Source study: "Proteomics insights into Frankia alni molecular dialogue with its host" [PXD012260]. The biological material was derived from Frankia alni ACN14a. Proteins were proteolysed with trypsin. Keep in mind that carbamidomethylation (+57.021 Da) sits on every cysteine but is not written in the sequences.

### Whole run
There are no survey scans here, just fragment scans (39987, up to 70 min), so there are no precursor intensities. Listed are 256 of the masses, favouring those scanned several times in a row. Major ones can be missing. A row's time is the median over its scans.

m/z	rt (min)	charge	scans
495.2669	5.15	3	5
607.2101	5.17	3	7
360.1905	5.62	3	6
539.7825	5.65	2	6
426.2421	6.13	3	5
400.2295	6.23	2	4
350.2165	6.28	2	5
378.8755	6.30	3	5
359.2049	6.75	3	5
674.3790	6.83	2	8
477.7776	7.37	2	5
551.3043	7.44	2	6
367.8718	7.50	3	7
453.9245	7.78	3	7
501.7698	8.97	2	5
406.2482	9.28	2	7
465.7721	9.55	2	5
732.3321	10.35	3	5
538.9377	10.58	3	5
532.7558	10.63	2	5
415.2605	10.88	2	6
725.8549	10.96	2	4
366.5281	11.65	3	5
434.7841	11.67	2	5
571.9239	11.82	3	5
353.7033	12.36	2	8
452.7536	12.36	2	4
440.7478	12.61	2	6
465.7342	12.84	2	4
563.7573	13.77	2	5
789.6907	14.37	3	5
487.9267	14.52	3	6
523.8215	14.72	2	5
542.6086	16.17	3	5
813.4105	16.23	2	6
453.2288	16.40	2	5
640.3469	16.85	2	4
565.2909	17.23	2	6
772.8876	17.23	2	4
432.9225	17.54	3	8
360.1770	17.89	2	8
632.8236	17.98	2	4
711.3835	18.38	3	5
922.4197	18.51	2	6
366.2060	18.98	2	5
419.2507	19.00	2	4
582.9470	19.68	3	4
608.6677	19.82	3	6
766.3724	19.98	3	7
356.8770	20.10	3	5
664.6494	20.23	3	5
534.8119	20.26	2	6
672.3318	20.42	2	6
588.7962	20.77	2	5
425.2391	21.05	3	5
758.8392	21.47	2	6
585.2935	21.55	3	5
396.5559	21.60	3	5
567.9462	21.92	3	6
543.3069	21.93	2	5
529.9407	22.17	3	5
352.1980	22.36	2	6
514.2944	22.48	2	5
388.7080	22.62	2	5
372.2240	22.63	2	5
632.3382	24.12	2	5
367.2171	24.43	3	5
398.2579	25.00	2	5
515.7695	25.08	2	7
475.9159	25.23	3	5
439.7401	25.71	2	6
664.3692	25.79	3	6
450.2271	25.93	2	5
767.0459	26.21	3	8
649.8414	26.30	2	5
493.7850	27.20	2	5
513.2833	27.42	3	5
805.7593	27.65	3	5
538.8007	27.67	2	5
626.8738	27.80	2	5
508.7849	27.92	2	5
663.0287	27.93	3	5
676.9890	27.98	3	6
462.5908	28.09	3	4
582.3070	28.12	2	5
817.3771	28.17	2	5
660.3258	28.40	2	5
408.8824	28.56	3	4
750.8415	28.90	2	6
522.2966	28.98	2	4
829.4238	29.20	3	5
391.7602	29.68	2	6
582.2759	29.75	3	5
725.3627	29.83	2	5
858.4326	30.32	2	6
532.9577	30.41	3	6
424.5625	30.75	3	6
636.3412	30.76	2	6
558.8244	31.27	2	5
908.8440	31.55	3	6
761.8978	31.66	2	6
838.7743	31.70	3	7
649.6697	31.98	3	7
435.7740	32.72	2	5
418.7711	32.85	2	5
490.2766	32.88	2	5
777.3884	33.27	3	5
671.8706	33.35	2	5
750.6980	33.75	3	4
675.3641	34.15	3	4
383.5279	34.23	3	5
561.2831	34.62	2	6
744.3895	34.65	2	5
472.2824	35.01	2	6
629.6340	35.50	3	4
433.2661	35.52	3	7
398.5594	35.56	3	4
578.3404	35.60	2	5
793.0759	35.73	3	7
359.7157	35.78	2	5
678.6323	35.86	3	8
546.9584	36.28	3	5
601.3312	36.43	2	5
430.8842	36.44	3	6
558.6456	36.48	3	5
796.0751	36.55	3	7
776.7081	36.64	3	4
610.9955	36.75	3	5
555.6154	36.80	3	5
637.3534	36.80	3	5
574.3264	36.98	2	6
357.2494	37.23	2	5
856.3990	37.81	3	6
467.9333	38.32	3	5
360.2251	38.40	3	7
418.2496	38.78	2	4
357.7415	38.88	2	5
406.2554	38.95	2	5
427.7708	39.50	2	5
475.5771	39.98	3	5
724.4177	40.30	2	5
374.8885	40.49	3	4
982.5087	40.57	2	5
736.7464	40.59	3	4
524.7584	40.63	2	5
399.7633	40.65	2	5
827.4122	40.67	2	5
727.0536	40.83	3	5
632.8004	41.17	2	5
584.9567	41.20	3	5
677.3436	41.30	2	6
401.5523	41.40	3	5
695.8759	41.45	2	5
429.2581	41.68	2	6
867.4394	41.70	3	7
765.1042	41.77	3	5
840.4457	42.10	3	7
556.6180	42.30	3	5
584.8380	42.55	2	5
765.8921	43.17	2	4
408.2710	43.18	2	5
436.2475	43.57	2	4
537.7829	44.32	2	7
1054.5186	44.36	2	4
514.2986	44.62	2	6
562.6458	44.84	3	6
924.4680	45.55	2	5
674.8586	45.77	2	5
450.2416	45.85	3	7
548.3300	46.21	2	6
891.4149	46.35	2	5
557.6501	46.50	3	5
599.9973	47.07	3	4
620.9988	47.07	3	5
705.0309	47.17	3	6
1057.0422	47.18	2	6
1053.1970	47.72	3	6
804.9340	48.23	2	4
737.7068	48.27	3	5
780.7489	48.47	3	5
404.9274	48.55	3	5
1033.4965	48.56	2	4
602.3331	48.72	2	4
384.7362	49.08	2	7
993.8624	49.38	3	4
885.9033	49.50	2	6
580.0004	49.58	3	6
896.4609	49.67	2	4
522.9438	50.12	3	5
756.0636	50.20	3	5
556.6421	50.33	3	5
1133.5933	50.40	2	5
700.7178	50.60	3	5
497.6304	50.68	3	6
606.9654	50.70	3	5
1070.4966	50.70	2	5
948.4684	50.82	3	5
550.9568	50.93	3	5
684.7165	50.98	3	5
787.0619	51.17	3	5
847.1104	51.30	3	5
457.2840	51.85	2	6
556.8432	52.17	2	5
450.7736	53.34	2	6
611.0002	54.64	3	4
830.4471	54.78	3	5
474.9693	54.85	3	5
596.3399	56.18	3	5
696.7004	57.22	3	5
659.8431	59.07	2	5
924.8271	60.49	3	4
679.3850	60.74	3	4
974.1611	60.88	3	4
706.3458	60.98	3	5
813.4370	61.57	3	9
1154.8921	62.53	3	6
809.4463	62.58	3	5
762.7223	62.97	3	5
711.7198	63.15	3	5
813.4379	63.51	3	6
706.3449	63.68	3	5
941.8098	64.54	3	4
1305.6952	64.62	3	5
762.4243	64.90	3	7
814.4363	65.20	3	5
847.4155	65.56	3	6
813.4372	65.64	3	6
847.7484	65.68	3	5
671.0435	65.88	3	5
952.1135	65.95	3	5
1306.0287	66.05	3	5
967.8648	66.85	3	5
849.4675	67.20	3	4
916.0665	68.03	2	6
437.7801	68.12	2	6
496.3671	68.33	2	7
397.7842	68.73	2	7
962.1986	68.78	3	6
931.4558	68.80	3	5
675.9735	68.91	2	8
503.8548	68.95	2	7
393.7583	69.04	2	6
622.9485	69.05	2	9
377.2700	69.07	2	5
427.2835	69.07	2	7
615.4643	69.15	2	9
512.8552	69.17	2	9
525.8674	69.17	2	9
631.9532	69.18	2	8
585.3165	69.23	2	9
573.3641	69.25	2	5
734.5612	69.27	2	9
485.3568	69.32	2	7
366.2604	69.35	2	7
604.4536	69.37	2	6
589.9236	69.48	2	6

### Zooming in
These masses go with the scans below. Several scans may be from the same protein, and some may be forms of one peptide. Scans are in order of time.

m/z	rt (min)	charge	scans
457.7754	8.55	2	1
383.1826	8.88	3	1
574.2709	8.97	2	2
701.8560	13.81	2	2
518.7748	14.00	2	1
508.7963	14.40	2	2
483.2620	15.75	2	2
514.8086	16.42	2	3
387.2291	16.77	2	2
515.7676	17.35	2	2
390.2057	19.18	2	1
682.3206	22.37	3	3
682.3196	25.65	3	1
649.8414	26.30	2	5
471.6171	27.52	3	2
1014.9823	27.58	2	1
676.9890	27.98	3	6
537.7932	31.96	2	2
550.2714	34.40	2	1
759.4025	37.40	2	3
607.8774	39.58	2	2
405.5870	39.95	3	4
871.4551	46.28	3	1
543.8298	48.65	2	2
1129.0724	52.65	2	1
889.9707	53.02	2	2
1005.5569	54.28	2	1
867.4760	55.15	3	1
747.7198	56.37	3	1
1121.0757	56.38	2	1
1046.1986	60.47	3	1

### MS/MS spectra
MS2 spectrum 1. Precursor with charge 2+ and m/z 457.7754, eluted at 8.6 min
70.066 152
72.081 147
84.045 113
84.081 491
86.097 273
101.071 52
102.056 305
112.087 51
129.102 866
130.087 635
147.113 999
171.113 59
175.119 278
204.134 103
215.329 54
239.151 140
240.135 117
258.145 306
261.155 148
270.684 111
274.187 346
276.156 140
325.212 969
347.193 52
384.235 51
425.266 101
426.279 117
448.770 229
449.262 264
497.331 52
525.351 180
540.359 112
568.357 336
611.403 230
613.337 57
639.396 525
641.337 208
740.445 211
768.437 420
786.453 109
Candidate: VRQLAAEK
Conf.: 99%
Peak identities:
ion	m/z
V immonium	72.081
E-H2O immonium	84.045
K-NH3 immonium	84.081
L/I immonium	86.097
Q immonium	101.071
E immonium	102.056
R-NH3 immonium	112.087
y1-H2O	129.102
y1-NH3	130.087
y1	147.113
b2-NH3	239.151
y2-H2O	258.145
y2	276.156
y3	347.193
b3	384.235
precursor-H2O++	448.770
precursor-NH3++	449.262
a5	540.359
b5	568.357
a6	611.403
b6	639.396
a7	740.445
b7	768.437

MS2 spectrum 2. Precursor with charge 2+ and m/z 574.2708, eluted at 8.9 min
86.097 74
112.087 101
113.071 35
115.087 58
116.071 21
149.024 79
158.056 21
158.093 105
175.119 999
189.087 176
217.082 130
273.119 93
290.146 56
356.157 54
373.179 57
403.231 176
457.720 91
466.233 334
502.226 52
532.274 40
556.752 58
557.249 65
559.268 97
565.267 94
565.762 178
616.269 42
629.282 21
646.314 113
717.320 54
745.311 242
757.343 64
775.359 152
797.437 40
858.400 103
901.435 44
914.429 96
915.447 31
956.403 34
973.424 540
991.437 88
Candidate: SERENELDR
Conf.: 99%
Peak identities:
ion	m/z
L/I immonium	86.097
R-NH3 immonium	112.087
y1-NH3	158.093
y1	175.119
a2	189.087
b2	217.082
y2-NH3	273.119
y2	290.146
b3-NH3	356.157
b3	373.179
y3	403.231
y7-NH3++	457.720
y7++	466.233
b4	502.226
y4	532.274
precursor-H2O++	565.267
precursor-NH3++	565.762
b5	616.269
y5	646.314
a6	717.320
b6	745.311
y6-H2O	757.343
y6	775.359
b7	858.400
y7-NH3	914.429
b8-NH3	956.403
b8	973.424

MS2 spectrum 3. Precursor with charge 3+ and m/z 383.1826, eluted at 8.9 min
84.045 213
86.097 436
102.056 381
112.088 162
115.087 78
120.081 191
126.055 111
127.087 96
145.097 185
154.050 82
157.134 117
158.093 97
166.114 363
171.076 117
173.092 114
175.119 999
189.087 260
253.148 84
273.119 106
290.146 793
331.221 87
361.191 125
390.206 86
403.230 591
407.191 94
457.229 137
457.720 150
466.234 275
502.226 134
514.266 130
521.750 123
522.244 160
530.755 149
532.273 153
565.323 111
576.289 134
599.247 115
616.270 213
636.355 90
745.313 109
Same neutral mass as scan 2, at another charge and at about the same time. Recurring here: that scan's b4, b5, b6, y1, y2, y3, y4 and y7++.
Candidate: SERENELDR
Conf.: 99%
Peak identities:
ion	m/z
E-H2O immonium	84.045
L/I immonium	86.097
E immonium	102.056
R-NH3 immonium	112.088
y1-NH3	158.093
y1	175.119
a2	189.087
y2-NH3	273.119
y2	290.146
y3	403.230
y7-H2O++	457.229
y7-NH3++	457.720
y7++	466.234
b4	502.226
y4-H2O	514.266
y8-H2O++	521.750
y8-NH3++	522.244
y8++	530.755
y4	532.273
b5-NH3	599.247
b5	616.270
b6	745.313

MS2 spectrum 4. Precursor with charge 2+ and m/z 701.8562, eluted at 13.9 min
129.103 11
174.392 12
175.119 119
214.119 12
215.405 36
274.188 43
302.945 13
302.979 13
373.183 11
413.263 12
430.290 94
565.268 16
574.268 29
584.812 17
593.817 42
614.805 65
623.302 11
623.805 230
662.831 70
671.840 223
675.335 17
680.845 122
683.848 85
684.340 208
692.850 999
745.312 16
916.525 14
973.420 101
Relative to scan 2, the neutral mass is about 255.17 Da heavier. Recurring here: scan 2's b3, b6, b8 and y1. Moved by the same mass, divided by the ion's charge: scan 2's y7++ to 593.817 (y9++ here).
Candidate: SERENELDRVR
Conf.: 99%
Peak identities:
ion	m/z
y1	175.119
y2	274.188
b3	373.183
y3-NH3	413.263
y3	430.290
b9++	565.268
y9-H2O++	584.812
y9++	593.817
b10++	614.805
precursor-H2O++	692.850
b6	745.312
b8	973.420

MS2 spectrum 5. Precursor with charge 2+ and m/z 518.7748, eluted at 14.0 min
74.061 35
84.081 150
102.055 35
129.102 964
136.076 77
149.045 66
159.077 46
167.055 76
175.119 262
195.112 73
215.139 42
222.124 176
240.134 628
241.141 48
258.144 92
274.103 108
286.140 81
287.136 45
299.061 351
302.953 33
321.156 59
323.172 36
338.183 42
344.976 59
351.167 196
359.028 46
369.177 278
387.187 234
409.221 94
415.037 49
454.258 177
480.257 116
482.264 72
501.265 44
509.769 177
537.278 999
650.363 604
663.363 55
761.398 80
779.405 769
Candidate: EKEIGAAYR
Conf.: 99%
Peak identities:
ion	m/z
K-NH3 immonium	84.081
a1	102.055
Y immonium	136.076
y1	175.119
b2-H2O	240.134
b2	258.144
y2-NH3	321.156
y2	338.183
b3-H2O	369.177
b3	387.187
y3	409.221
y8++	454.258
y4	480.257
b4-H2O	482.264
precursor-H2O++	509.769
y5	537.278
y6	650.363
y7-H2O	761.398
y7	779.405

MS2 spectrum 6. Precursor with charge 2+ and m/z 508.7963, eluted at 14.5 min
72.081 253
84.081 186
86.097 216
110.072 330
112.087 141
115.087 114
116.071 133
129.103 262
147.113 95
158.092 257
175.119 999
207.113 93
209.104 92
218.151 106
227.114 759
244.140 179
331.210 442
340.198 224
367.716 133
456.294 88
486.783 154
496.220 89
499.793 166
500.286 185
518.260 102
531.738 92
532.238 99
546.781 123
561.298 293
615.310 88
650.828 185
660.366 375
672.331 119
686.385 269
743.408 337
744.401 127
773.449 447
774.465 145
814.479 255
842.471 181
Candidate: SRIVTEGVR
Conf.: 99%
Peak identities:
ion	m/z
V immonium	72.081
L/I immonium	86.097
R-NH3 immonium	112.087
y1-NH3	158.092
y1	175.119
b2-NH3	227.114
b2	244.140
y3	331.210
b3-NH3	340.198
b4	456.294
precursor-H2O++	499.793
precursor-NH3++	500.286
y5	561.298
y6	660.366
b6	686.385
b7	743.408
y7	773.449
a8	814.479
b8	842.471

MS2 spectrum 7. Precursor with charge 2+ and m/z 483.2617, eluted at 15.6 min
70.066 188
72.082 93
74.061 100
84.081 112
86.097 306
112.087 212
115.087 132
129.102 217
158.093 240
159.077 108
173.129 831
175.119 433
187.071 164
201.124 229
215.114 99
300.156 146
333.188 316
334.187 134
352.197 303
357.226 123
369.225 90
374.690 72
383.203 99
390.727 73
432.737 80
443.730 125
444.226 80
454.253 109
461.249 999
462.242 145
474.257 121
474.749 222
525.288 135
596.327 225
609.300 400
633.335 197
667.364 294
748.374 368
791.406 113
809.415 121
Candidate: TVRFETGR
Conf.: 99%
Peak identities:
ion	m/z
V immonium	72.082
a1	74.061
R-NH3 immonium	112.087
y1-NH3	158.093
int. TG	159.077
a2	173.129
y1	175.119
b2	201.124
y2-NH3	215.114
y3	333.188
b3	357.226
y6-NH3++	374.690
y6++	383.203
y7++	432.737
precursor-H2O++	474.257
precursor-NH3++	474.749
y5	609.300
b5	633.335
y6-NH3	748.374
b7	791.406

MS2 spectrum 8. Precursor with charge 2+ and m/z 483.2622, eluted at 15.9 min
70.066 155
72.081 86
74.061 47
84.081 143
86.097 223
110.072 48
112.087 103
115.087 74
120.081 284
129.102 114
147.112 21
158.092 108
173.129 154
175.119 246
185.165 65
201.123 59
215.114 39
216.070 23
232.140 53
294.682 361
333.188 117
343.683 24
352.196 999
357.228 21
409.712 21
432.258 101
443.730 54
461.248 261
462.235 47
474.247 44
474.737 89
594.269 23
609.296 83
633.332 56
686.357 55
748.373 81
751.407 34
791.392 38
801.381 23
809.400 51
Same precursor as scan 7 and at about the same time. Shared peaks include that scan's b2, b3, b5, b7, y1, y3 and y5.
Candidate: TVRFETGR
Conf.: 99%
Peak identities:
ion	m/z
V immonium	72.081
a1	74.061
R-NH3 immonium	112.087
F immonium	120.081
y1-NH3	158.092
a2	173.129
y1	175.119
b2	201.123
y2-NH3	215.114
y2	232.140
y3	333.188
b3	357.228
y4	462.235
y5	609.296
b5	633.332
y6-NH3	748.373
b7	791.392

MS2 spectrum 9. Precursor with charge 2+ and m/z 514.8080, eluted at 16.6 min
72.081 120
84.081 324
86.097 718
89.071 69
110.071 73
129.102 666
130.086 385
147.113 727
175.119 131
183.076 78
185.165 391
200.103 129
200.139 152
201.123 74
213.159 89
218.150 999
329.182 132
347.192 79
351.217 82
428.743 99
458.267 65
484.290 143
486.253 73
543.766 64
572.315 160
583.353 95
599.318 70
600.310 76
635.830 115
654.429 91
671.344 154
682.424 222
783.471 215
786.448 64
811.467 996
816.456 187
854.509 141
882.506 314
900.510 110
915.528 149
Candidate: IVDRVVEAK
Conf.: 99%
Peak identities:
ion	m/z
V immonium	72.081
K-NH3 immonium	84.081
L/I immonium	86.097
y1-H2O	129.102
y1-NH3	130.086
y1	147.113
a2	185.165
y2-H2O	200.139
y2-NH3	201.123
b2	213.159
y2	218.150
y3-H2O	329.182
y3	347.192
y6++	351.217
y8++	458.267
b4	484.290
b5	583.353
a6	654.429
b6	682.424
a7	783.471
b7	811.467
y7	816.456
a8	854.509
b8	882.506
y8	915.528

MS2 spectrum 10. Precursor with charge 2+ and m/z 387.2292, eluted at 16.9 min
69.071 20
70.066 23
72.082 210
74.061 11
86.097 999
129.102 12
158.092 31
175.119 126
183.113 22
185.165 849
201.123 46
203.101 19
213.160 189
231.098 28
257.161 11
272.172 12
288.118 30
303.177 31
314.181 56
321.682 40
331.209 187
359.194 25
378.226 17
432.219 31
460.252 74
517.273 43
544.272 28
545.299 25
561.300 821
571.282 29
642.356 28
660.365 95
Against scan 6, this peptide measures about 243.13 Da lighter. The peaks in common include that scan's y1, y3, y5 and y6. Shifted by that mass: that scan's b4 to 213.160 (b2 here).
Candidate: IVTEGVR
Conf.: 99%
Peak identities:
ion	m/z
V immonium	72.082
T immonium	74.061
L/I immonium	86.097
y1-NH3	158.092
y1	175.119
int. VT-H2O	183.113
a2	185.165
int. VT	201.123
int. TE-CO	203.101
b2	213.160
int. TE	231.098
y2-NH3	257.161
int. TEG	288.118
y3-NH3	314.181
y6-H2O++	321.682
y3	331.209
precursor-H2O++	378.226
y4	460.252
y5-NH3	544.272
y5	561.300
y6-H2O	642.356
y6	660.365

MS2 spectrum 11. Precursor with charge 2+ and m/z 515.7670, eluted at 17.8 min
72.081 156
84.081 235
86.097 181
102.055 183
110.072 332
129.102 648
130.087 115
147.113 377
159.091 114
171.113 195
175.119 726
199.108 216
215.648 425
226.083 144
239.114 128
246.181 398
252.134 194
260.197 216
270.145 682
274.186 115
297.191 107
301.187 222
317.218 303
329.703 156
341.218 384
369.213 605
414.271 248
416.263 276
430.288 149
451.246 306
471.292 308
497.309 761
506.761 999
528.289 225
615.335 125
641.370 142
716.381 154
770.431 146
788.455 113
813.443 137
Relative to scan 4, this peptide measures about 372.18 Da lighter. The peaks in common include scan 4's y1, y2 and y3.
Candidate: ENELDRVR
Conf.: 99%
Peak identities:
ion	m/z
V immonium	72.081
L/I immonium	86.097
a1	102.055
y1	175.119
b2-H2O	226.083
y2	274.186
y5++	329.703
y3	430.288
y7++	451.246
precursor-H2O++	506.761
y4-NH3	528.289
y5-NH3	641.370

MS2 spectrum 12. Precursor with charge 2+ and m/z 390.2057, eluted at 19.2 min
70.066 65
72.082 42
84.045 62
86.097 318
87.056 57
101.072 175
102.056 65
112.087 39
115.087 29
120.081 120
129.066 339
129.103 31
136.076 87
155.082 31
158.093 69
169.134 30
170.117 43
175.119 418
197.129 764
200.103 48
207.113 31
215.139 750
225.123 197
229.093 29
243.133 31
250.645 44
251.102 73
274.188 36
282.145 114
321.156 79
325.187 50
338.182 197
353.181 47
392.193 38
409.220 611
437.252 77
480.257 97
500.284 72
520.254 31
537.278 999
Compared with scan 5, the neutral mass is about 257.14 Da lighter. The peaks in common include that scan's y1, y2, y3, y4 and y5.
Candidate: EIGAAYR
Conf.: 99%
Peak identities:
ion	m/z
E-H2O immonium	84.045
L/I immonium	86.097
int. GA-CO	101.072
a1	102.056
R-NH3 immonium	112.087
int. GA	129.066
Y immonium	136.076
y1-NH3	158.093
y1	175.119
int. GAA	200.103
a2	215.139
b2-H2O	225.123
b2	243.133
b3-H2O	282.145
y2-NH3	321.156
y2	338.182
b4-H2O	353.181
y3-NH3	392.193
y3	409.220
y4	480.257
y5-NH3	520.254
y5	537.278

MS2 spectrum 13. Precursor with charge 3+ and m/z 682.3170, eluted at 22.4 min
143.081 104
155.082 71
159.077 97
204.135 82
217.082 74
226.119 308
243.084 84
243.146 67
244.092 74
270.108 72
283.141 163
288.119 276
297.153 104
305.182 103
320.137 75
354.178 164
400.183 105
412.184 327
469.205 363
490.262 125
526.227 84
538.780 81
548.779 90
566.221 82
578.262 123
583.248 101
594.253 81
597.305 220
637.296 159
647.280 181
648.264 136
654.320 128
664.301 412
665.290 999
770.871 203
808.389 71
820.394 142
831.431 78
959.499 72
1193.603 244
Candidate: AATDAGW(ox)YPHQNQVGQTGK
Conf.: 70%
Peak identities:
ion	m/z
b2	143.081
y2	204.135
b3-H2O	226.119
int. DAG	244.092
int. ATD-H2O	270.108
int. ATD	288.119
y3	305.182
b5-H2O	412.184
b6-H2O	469.205
y5	490.262
y10++	548.779
y11++	597.305
y13-H2O++	770.871
y14++	808.389
y8	831.431
y9	959.499
y11	1193.603

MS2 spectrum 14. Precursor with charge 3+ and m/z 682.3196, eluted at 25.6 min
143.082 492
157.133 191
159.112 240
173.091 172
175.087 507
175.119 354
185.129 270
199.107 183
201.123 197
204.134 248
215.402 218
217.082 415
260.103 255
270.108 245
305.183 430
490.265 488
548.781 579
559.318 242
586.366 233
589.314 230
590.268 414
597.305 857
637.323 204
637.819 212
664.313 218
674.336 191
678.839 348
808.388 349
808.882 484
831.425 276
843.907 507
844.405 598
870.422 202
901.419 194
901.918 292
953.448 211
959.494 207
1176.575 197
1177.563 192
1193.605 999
Candidate: AATDAGW(ox)YPHQNQVGQTGK
Conf.: 75%
Peak identities:
ion	m/z
b2	143.082
int. AT	173.091
y2	204.134
int. TD	217.082
int. GW(ox)	260.103
y3	305.183
y5	490.265
y10++	548.781
y11++	597.305
y12++	678.839
y14++	808.388
y14++ isotope	808.882
y15++	843.907
y15++ isotope	844.405
y16++	901.419
y16++ isotope	901.918
y9	959.494
y11-NH3	1176.575
y11	1193.605

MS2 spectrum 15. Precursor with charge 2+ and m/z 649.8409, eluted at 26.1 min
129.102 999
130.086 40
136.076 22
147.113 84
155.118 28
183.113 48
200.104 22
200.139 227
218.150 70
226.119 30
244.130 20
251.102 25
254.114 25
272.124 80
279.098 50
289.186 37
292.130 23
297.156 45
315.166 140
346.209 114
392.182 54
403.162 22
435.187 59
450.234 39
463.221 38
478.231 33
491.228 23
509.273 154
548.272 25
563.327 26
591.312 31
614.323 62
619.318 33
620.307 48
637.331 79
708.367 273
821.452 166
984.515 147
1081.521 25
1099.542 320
Candidate: AKDYLAQYGAAK
Conf.: 99%
Peak identities:
ion	m/z
y1-H2O	129.102
y1-NH3	130.086
Y immonium	136.076
y1	147.113
b2-NH3	183.113
int. AQ	200.104
b2	200.139
y2	218.150
int. KD	244.130
int. DY-CO	251.102
int. DY	279.098
y3	289.186
int. QY	292.130
b3-H2O	297.156
b3	315.166
y4	346.209
int. DYL	392.182
a4	450.234
int. DYLA	463.221
b4	478.231
y5	509.273
b5	591.312
y11++	614.323
y6-NH3	620.307
y6	637.331
y7	708.367
y8	821.452
y9	984.515
y10	1099.542

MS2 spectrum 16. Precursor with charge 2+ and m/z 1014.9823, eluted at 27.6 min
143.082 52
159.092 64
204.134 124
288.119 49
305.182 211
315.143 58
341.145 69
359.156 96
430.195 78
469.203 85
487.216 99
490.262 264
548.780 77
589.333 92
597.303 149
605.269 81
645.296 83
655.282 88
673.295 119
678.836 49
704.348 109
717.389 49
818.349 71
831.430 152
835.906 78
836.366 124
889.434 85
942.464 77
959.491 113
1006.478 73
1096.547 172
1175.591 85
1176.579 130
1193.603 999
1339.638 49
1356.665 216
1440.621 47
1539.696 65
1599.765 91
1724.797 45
Candidate: AATDAGWYPHQNQVGQTGK
Conf.: 99%
Peak identities:
ion	m/z
b2	143.082
W immonium	159.092
y2	204.134
int. ATD	288.119
y3	305.182
int. AGW	315.143
b4-H2O	341.145
b4	359.156
b5	430.195
b6-H2O	469.203
b6	487.216
y5	490.262
y10++	548.780
y6	589.333
y11++	597.303
a7	645.296
b7-H2O	655.282
b7	673.295
y12++	678.836
int. PHQNQV	704.348
y7	717.389
b8-H2O	818.349
y8	831.430
y15++	835.906
y9-NH3	942.464
y9	959.491
y10	1096.547
y11-H2O	1175.591
y11-NH3	1176.579
y11	1193.603
y12-NH3	1339.638
y12	1356.665
b13	1440.621
b14	1539.696
y14	1599.765

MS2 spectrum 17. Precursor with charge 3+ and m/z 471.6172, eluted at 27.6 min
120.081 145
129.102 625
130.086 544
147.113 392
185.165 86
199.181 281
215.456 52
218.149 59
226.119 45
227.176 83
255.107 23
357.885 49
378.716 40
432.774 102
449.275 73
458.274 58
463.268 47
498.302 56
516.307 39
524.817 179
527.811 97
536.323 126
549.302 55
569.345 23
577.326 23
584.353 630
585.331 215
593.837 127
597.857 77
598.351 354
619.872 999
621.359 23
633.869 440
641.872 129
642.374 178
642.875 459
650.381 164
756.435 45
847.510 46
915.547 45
Candidate: LIDRPLRPSFAK
Conf.: 99%
Peak identities:
ion	m/z
F immonium	120.081
y1-H2O	129.102
y1-NH3	130.086
y1	147.113
a2	199.181
y2	218.149
b2	227.176
y9+++	357.885
b7++	432.774
y8++	458.274
b4	498.302
b9-NH3++	516.307
b9++	524.817
y9-NH3++	527.811
y9++	536.323
y5	549.302
y10-NH3++	585.331
y10++	593.837
b10++	598.351
b11++	633.869
y11-NH3++	641.872
y11-NH3++ isotope	642.374
y11++	650.381
b7-NH3	847.510
y8	915.547

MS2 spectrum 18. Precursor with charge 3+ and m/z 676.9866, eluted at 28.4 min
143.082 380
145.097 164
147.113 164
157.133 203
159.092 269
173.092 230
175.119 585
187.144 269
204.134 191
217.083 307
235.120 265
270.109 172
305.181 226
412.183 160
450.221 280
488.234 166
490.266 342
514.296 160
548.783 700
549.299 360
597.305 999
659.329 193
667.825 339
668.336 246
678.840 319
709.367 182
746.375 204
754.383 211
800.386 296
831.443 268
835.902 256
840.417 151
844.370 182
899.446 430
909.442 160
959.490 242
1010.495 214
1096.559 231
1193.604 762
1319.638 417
The same neutral mass as scan 16, in a different charge state. The peaks in common include that scan's y8, y9, y10, y10++, y11, y11++, y12++ and y15++.
Candidate: AATDAGWYPHQNQVGQTGK
Conf.: 99%
Peak identities:
ion	m/z
b2	143.082
int. AT-CO	145.097
y1	147.113
W immonium	159.092
int. AT	173.092
y2	204.134
int. TD	217.083
int. PH	235.120
y3	305.181
b5-H2O	412.183
y5	490.266
y10++	548.783
y11++	597.305
y12++	678.840
y14++	800.386
y8	831.443
y15++	835.902
y9	959.490
y10	1096.559
y11	1193.604

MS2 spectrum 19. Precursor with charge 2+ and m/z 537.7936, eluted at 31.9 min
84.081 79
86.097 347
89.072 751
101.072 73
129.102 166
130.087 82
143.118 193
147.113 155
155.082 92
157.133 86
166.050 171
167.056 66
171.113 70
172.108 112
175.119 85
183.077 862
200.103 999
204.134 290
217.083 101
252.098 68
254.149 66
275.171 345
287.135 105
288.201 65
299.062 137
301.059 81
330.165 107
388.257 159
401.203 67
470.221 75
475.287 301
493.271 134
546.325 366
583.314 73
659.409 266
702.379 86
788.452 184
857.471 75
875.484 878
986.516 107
Candidate: AQSELASLAGK
Conf.: 99%
Peak identities:
ion	m/z
K-NH3 immonium	84.081
L/I immonium	86.097
Q immonium	101.072
y1-H2O	129.102
y1-NH3	130.087
y1	147.113
a2	172.108
b2-NH3	183.077
b2	200.103
y2	204.134
int. SE	217.083
y3	275.171
b3	287.135
int. SEL	330.165
y4	388.257
int. SELA	401.203
y5	475.287
y10-H2O++	493.271
y6	546.325
y7	659.409
y8	788.452
y9-H2O	857.471
y9	875.484
y10-NH3	986.516

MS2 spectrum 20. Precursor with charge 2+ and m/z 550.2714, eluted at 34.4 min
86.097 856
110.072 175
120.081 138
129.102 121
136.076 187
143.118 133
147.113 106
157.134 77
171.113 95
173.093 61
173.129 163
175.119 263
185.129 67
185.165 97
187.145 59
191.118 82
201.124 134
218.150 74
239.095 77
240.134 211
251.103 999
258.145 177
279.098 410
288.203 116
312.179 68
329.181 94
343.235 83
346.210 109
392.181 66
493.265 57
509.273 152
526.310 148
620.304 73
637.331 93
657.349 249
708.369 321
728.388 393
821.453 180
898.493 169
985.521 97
Against scan 15, this peptide measures about 199.14 Da lighter. The peaks in common include that scan's y1, y2, y4, y5, y6, y7 and y8. Moved by the same mass: scan 15's b4 to 279.098 (b2 here), b5 to 392.181 (b3 here).
Candidate: DYLAQYGAAK
Conf.: 90%
Peak identities:
ion	m/z
L/I immonium	86.097
y1-H2O	129.102
Y immonium	136.076
y1	147.113
int. LA-CO	157.134
int. LA	185.129
y2-NH3	201.124
y2	218.150
a2	251.103
b2	279.098
y4-NH3	329.181
y4	346.210
b3	392.181
y5	509.273
y6-NH3	620.304
y6	637.331
y7	708.369
y8	821.453
Another precursor seems to contribute: LSGLAMTLHR [z=2] - y1 175.119, b3 258.145, y2 312.179, y4 526.310, y5 657.349, y6 728.388, y8 898.493, y9 985.521

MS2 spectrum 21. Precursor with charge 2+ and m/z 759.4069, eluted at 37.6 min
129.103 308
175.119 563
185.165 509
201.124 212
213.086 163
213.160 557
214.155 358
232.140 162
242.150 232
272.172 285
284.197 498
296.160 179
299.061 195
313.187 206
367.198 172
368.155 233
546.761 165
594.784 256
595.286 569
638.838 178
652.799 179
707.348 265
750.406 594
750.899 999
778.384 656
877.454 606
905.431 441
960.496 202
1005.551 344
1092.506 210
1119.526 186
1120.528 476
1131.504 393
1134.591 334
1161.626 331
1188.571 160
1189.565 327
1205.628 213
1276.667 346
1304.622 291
Candidate: QLAAEKVAAQFEGR
Conf.: 99%
Peak identities:
ion	m/z
y1	175.119
a2	214.155
y2	232.140
b2	242.150
b3-NH3	296.160
b3	313.187
b4-NH3	367.198
y12++	638.838
y6	707.348
precursor-H2O++	750.406
precursor-NH3++	750.899
y7	778.384
y8	877.454
y9	1005.551
y10	1134.591
y11	1205.628
y12	1276.667

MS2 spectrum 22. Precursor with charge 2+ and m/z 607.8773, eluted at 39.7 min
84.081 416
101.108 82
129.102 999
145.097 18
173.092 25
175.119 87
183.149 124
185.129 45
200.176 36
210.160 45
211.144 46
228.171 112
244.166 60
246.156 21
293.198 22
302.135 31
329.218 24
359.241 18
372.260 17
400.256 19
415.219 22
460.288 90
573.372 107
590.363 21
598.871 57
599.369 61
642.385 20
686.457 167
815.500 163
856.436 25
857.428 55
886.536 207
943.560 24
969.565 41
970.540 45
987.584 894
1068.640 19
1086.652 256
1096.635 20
Candidate: KVTAELLTLAR
Conf.: 99%
Peak identities:
ion	m/z
K-NH3 immonium	84.081
a1	101.108
int. TA-CO	145.097
int. TA	173.092
y1	175.119
int. LA	185.129
a2	200.176
b2-H2O	210.160
b2-NH3	211.144
b2	228.171
y2	246.156
int. TAE	302.135
b3	329.218
y3	359.241
a4	372.260
b4	400.256
int. TAEL	415.219
y4	460.288
y5	573.372
precursor-H2O++	598.871
precursor-NH3++	599.369
b6	642.385
y6	686.457
y7	815.500
y8	886.536
y9-H2O	969.565
y9	987.584
y10-H2O	1068.640
y10	1086.652

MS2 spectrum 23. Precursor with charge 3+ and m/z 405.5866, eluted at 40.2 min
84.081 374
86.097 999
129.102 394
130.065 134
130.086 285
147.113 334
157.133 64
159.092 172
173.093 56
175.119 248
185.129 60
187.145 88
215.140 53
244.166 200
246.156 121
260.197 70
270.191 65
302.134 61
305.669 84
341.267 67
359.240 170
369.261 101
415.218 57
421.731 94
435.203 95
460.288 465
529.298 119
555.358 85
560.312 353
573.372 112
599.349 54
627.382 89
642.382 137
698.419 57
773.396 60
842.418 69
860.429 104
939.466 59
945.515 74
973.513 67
The same neutral mass as scan 22, in a different charge state. Shared peaks include that scan's b6, y1, y2, y3, y4 and y5.
Candidate: KVTAELLTLAR
Conf.: 99%
Peak identities:
ion	m/z
K-NH3 immonium	84.081
L/I immonium	86.097
y1	175.119
y2	246.156
int. TAE	302.134
y3	359.240
int. TAEL	415.218
y4	460.288
b5	529.298
y5-H2O	555.358
y5	573.372
b6	642.382

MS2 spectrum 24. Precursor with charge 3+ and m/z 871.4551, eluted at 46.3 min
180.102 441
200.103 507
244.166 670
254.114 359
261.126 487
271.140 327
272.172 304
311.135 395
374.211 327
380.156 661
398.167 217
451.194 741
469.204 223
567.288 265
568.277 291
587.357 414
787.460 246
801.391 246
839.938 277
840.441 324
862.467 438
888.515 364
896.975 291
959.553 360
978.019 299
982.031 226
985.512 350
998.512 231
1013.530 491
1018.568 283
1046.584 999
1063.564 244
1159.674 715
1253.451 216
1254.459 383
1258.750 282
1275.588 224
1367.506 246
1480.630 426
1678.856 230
Candidate: QAAGSAVAYLGDTM(ox)VLSATTVSKQPK picked at isotope +2
Conf.: 99%
Peak identities:
ion	m/z
b2	200.103
y2	244.166
b3-NH3	254.114
b3	271.140
b4-NH3	311.135
b5-NH3	398.167
b6-NH3	469.204
b7-H2O	567.288
b7-NH3	568.277
y5	587.357
y7	787.460
b9-H2O	801.391
y16++	839.938
y16++ isotope	840.441
y8	888.515
y9	959.553
y18++	978.019
y19++	1013.530
y10	1046.584
y11	1159.674
y16	1678.856

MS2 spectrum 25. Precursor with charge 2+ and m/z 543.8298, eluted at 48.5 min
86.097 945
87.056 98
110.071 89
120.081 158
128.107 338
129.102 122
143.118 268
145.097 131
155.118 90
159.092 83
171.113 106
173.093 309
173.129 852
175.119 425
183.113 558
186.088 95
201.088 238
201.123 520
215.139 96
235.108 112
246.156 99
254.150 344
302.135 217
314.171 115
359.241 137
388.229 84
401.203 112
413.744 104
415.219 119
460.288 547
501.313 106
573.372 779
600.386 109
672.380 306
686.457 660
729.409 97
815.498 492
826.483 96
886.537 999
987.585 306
Relative to scan 23, the neutral mass is about 128.09 Da lighter. Shared peaks include that scan's y1, y2, y3, y4 and y5. Shifted by that mass: that scan's b5 to 401.203 (b4 here).
Candidate: VTAELLTLAR
Conf.: 99%
Peak identities:
ion	m/z
L/I immonium	86.097
int. TA-CO	145.097
int. TA	173.093
a2	173.129
y1	175.119
b2-H2O	183.113
int. AE	201.088
b2	201.123
int. LT	215.139
y2	246.156
b3-H2O	254.150
int. TAE	302.135
int. AEL	314.171
y3	359.241
b4	401.203
int. TAEL	415.219
y4	460.288
y5	573.372
y6	686.457
y7	815.498
y8	886.537
y9	987.585

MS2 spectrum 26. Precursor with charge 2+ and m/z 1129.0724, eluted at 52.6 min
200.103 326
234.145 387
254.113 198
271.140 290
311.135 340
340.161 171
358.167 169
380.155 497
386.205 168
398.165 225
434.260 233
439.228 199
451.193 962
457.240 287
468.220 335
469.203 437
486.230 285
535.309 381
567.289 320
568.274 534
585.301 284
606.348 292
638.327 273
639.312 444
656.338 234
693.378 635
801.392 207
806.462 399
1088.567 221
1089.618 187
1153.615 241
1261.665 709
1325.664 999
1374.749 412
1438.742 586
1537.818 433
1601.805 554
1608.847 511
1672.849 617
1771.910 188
Candidate: QAAGSAVAYLGDTM(ox)VLSATTVSK
Conf.: 99%
Peak identities:
ion	m/z
b2	200.103
y2	234.145
b3-NH3	254.113
b3	271.140
b4-NH3	311.135
b5-NH3	398.165
y4	434.260
b6-H2O	468.220
b6-NH3	469.203
b6	486.230
y5	535.309
b7-H2O	567.289
b7-NH3	568.274
b7	585.301
y6	606.348
b8-H2O	638.327
b8-NH3	639.312
b8	656.338
y7	693.378
y8	806.462
y11-CH4SO	1089.618
y11	1153.615
y13-CH4SO	1261.665
y13	1325.664
y14-CH4SO	1374.749
y14	1438.742
y15-CH4SO	1537.818
y15	1601.805
y16-CH4SO	1608.847
y16	1672.849
y17	1771.910

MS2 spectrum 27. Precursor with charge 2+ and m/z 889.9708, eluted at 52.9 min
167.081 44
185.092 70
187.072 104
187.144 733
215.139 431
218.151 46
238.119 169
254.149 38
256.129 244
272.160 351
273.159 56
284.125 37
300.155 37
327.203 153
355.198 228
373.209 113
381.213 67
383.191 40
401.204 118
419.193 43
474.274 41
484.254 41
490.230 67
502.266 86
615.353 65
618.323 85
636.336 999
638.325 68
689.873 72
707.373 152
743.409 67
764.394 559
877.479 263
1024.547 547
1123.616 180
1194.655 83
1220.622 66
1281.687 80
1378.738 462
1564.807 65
Candidate: TLGEPSAVFLGAPGTYAK
Conf.: 99%
Peak identities:
ion	m/z
int. PS-H2O	167.081
int. PS	185.092
int. GE	187.072
a2	187.144
b2	215.139
y2	218.151
int. PSA-H2O	238.119
b3-H2O	254.149
int. PSA	256.129
b3	272.160
int. GEP	284.125
int. LGE	300.155
int. PSAV	355.198
a4	373.209
y3	381.213
b4-H2O	383.191
b4	401.204
int. PGTY	419.193
int. PGTYA	490.230
int. PSAVF	502.266
int. PSAVFL	615.353
y6-H2O	618.323
y6	636.336
y14++	689.873
y7	707.373
y8	764.394
y9	877.479
y10	1024.547
y11	1123.616
y12	1194.655
y13	1281.687
y14	1378.738
y16	1564.807

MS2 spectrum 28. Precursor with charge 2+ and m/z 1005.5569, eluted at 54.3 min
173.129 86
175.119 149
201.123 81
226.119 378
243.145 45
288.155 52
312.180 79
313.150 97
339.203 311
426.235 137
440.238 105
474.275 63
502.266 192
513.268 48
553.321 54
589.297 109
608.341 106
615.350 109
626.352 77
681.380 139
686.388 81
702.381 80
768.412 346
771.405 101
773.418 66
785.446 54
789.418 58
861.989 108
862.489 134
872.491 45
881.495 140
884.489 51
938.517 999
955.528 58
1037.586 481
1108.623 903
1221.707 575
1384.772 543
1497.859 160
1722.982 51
Candidate: TVSPQLYIAVGISGAIQHR
Conf.: 99%
Peak identities:
ion	m/z
a2	173.129
y1	175.119
b2	201.123
int. PQ	226.119
b3	288.155
y2	312.180
int. SPQ	313.150
int. PQL	339.203
int. SPQL	426.235
y3	440.238
int. PQLY	502.266
b5	513.268
y4	553.321
b6-H2O	608.341
int. PQLYI	615.350
b6	626.352
y6	681.380
int. PQLYIA	686.388
y7	768.412
b7-H2O	771.405
b7	789.418
y16++	861.989
y16++ isotope	862.489
y8	881.495
b8-H2O	884.489
y9	938.517
b9-H2O	955.528
y10	1037.586
y11	1108.623
y12	1221.707
y13	1384.772
y14	1497.859
y16	1722.982

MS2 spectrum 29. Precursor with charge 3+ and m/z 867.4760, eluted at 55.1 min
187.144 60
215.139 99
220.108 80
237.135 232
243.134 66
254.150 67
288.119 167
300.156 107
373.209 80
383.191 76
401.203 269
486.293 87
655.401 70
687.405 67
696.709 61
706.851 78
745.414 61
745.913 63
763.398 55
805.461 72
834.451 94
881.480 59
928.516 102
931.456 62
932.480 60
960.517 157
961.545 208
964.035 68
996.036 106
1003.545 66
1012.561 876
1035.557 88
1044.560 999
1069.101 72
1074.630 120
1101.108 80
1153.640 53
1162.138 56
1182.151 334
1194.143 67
Candidate: VHGSALFERGETQILGVTTLAMLR picked at isotope +1
Conf.: 90%
Peak identities:
ion	m/z
b2	237.135
int. GET	288.119
b13++	706.851
b14++	763.398
y7	805.461
y9	961.545
y10	1074.630
y20-H2O++	1101.108
y21++	1153.640
y22++	1182.151

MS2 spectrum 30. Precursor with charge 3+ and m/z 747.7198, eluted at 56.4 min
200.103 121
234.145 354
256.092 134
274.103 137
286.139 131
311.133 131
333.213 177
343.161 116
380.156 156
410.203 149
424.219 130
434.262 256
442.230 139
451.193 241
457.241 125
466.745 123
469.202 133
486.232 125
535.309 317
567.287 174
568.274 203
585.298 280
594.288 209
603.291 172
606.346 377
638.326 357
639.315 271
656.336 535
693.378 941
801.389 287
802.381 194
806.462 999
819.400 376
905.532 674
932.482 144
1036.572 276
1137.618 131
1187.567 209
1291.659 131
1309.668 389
Relative to scan 26, the neutral mass is about 15.99 Da lighter. Shared peaks include scan 26's b7, b8, y2, y4, y5, y6, y7 and y8. Shifted by that mass: that scan's y11 to 1137.618, y13 to 1309.668.
Candidate: QAAGSAVAYLGDTMVLSATTVSK
Conf.: 99%
Peak identities:
ion	m/z
b2	200.103
y2	234.145
int. GDT-H2O	256.092
int. GDT	274.103
int. LGD	286.139
b4-NH3	311.133
y3	333.213
y4	434.262
b6-NH3	469.202
b6	486.232
y5	535.309
b7-H2O	567.287
b7-NH3	568.274
b7	585.298
y6	606.346
b8-H2O	638.326
b8-NH3	639.315
b8	656.336
y7	693.378
b9-H2O	801.389
b9-NH3	802.381
y8	806.462
b9	819.400
y9	905.532
b10	932.482
y10	1036.572
y11	1137.618
b13-H2O	1187.567
y13-H2O	1291.659
y13	1309.668

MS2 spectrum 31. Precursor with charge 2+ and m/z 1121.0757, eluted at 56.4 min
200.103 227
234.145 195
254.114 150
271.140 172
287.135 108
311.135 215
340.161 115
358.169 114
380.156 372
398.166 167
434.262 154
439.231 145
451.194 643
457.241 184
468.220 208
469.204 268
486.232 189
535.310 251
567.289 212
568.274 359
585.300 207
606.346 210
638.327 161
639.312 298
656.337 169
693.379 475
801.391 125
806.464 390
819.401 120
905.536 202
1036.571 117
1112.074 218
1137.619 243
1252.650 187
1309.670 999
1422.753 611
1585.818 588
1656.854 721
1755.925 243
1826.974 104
The same neutral mass as scan 30, in a different charge state and at about the same time. The peaks in common include scan 30's y5, y6, y7, y8, y9, y10, y11 and y13.
Candidate: QAAGSAVAYLGDTMVLSATTVSK
Conf.: 99%
Peak identities:
ion	m/z
b2	200.103
y2	234.145
b3-NH3	254.114
b3	271.140
int. AAGS	287.135
b4-NH3	311.135
b5-NH3	398.166
y4	434.262
b6-H2O	468.220
b6-NH3	469.204
b6	486.232
y5	535.310
b7-H2O	567.289
b7-NH3	568.274
b7	585.300
y6	606.346
b8-H2O	638.327
b8-NH3	639.312
b8	656.337
y7	693.379
b9-H2O	801.391
y8	806.464
b9	819.401
y9	905.536
y10	1036.571
precursor-H2O++	1112.074
y11	1137.619
y12	1252.650
y13	1309.670
y14	1422.753
y15	1585.818
y16	1656.854
y17	1755.925
y18	1826.974

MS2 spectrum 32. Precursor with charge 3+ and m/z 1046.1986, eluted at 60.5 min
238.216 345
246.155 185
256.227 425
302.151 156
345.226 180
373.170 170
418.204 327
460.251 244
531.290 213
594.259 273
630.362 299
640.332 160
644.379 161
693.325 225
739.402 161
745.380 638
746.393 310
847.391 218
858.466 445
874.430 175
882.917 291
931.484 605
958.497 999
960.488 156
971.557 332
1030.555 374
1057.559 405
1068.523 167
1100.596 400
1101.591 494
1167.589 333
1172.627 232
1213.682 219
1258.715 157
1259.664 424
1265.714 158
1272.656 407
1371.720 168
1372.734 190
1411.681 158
Candidate: EFPVFIDHHDDVLEALSAAVGDELSAALR
Conf.: 90%
Peak identities:
ion	m/z
b14++	847.391
b15++	882.917
y9	931.484
y10	1030.555
y11	1101.591
y12	1172.627
y13	1259.664
y14	1372.734

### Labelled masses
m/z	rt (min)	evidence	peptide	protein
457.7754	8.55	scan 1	VRQLAAEK	pnp
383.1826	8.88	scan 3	SERENELDR	pnp
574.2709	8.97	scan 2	SERENELDR	pnp
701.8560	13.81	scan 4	SERENELDRVR	pnp
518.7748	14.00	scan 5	EKEIGAAYR	pnp
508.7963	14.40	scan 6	SRIVTEGVR	pnp
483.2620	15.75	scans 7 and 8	TVRFETGR	pnp
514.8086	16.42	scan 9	IVDRVVEAK	Electron transfer flavoprotein alpha-subunit (Alpha-ETF) (Electron transfer flavoprotein large subunit) (ETFLS) (Q0RDG7)
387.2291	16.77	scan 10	IVTEGVR	pnp
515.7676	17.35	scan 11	ENELDRVR	pnp
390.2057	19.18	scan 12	EIGAAYR	pnp
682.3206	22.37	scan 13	AATDAGW(ox)YPHQNQVGQTGK (uncertain)	Electron transfer flavoprotein alpha-subunit (Alpha-ETF) (Electron transfer flavoprotein large subunit) (ETFLS) (Q0RDG7), if the peptide is right
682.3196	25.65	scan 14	AATDAGW(ox)YPHQNQVGQTGK (uncertain)	Electron transfer flavoprotein alpha-subunit (Alpha-ETF) (Electron transfer flavoprotein large subunit) (ETFLS) (Q0RDG7), if the peptide is right
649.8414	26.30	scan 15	AKDYLAQYGAAK	Electron transfer flavoprotein alpha-subunit (Alpha-ETF) (Electron transfer flavoprotein large subunit) (ETFLS) (Q0RDG7)
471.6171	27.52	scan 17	LIDRPLRPSFAK	pnp
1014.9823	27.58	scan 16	AATDAGWYPHQNQVGQTGK	Electron transfer flavoprotein alpha-subunit (Alpha-ETF) (Electron transfer flavoprotein large subunit) (ETFLS) (Q0RDG7)
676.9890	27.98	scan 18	AATDAGWYPHQNQVGQTGK	Electron transfer flavoprotein alpha-subunit (Alpha-ETF) (Electron transfer flavoprotein large subunit) (ETFLS) (Q0RDG7)
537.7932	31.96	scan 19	AQSELASLAGK	pnp
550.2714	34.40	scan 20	DYLAQYGAAK	Electron transfer flavoprotein alpha-subunit (Alpha-ETF) (Electron transfer flavoprotein large subunit) (ETFLS) (Q0RDG7)
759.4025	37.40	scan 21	QLAAEKVAAQFEGR	pnp
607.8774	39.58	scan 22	KVTAELLTLAR	Electron transfer flavoprotein alpha-subunit (Alpha-ETF) (Electron transfer flavoprotein large subunit) (ETFLS) (Q0RDG7)
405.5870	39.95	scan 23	KVTAELLTLAR	Electron transfer flavoprotein alpha-subunit (Alpha-ETF) (Electron transfer flavoprotein large subunit) (ETFLS) (Q0RDG7)
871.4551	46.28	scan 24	QAAGSAVAYLGDTM(ox)VLSATTVSKQPK picked at isotope +2	pnp
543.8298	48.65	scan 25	VTAELLTLAR	Electron transfer flavoprotein alpha-subunit (Alpha-ETF) (Electron transfer flavoprotein large subunit) (ETFLS) (Q0RDG7)
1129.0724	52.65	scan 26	QAAGSAVAYLGDTM(ox)VLSATTVSK	pnp
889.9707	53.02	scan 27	TLGEPSAVFLGAPGTYAK	Electron transfer flavoprotein alpha-subunit (Alpha-ETF) (Electron transfer flavoprotein large subunit) (ETFLS) (Q0RDG7)
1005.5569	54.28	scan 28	TVSPQLYIAVGISGAIQHR	Electron transfer flavoprotein alpha-subunit (Alpha-ETF) (Electron transfer flavoprotein large subunit) (ETFLS) (Q0RDG7)
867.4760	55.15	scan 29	VHGSALFERGETQILGVTTLAMLR picked at isotope +1	pnp
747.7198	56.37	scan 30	QAAGSAVAYLGDTMVLSATTVSK	pnp
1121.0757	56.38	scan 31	QAAGSAVAYLGDTMVLSATTVSK	pnp
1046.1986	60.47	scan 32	EFPVFIDHHDDVLEALSAAVGDELSAALR	pnp

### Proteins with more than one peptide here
- Scans 1, 2, 3, 4, 5, 6, 7, 8, 10, 11, 12, 17, 19, 21, 24, 26, 29, 30, 31 and 32: 16 peptides of Polyribonucleotide nucleotidyltransferase (pnp, Q0RDT1). These scans cover residues 20-27, 31-56, 99-110, 241-251, 256-284, 289-322, 331-339 and 361-384 of its 729 residues.
- Scans 9, 15, 16, 18, 20, 22, 23, 25, 27 and 28: 8 peptides of Electron transfer flavoprotein alpha-subunit (Alpha-ETF) (Electron transfer flavoprotein large subunit) (ETFLS) (FRAAL5877, Q0RDG7). These scans cover residues 17-57, 182-190 and 234-271 of its 320 residues. Scans 13 and 14 may belong here too.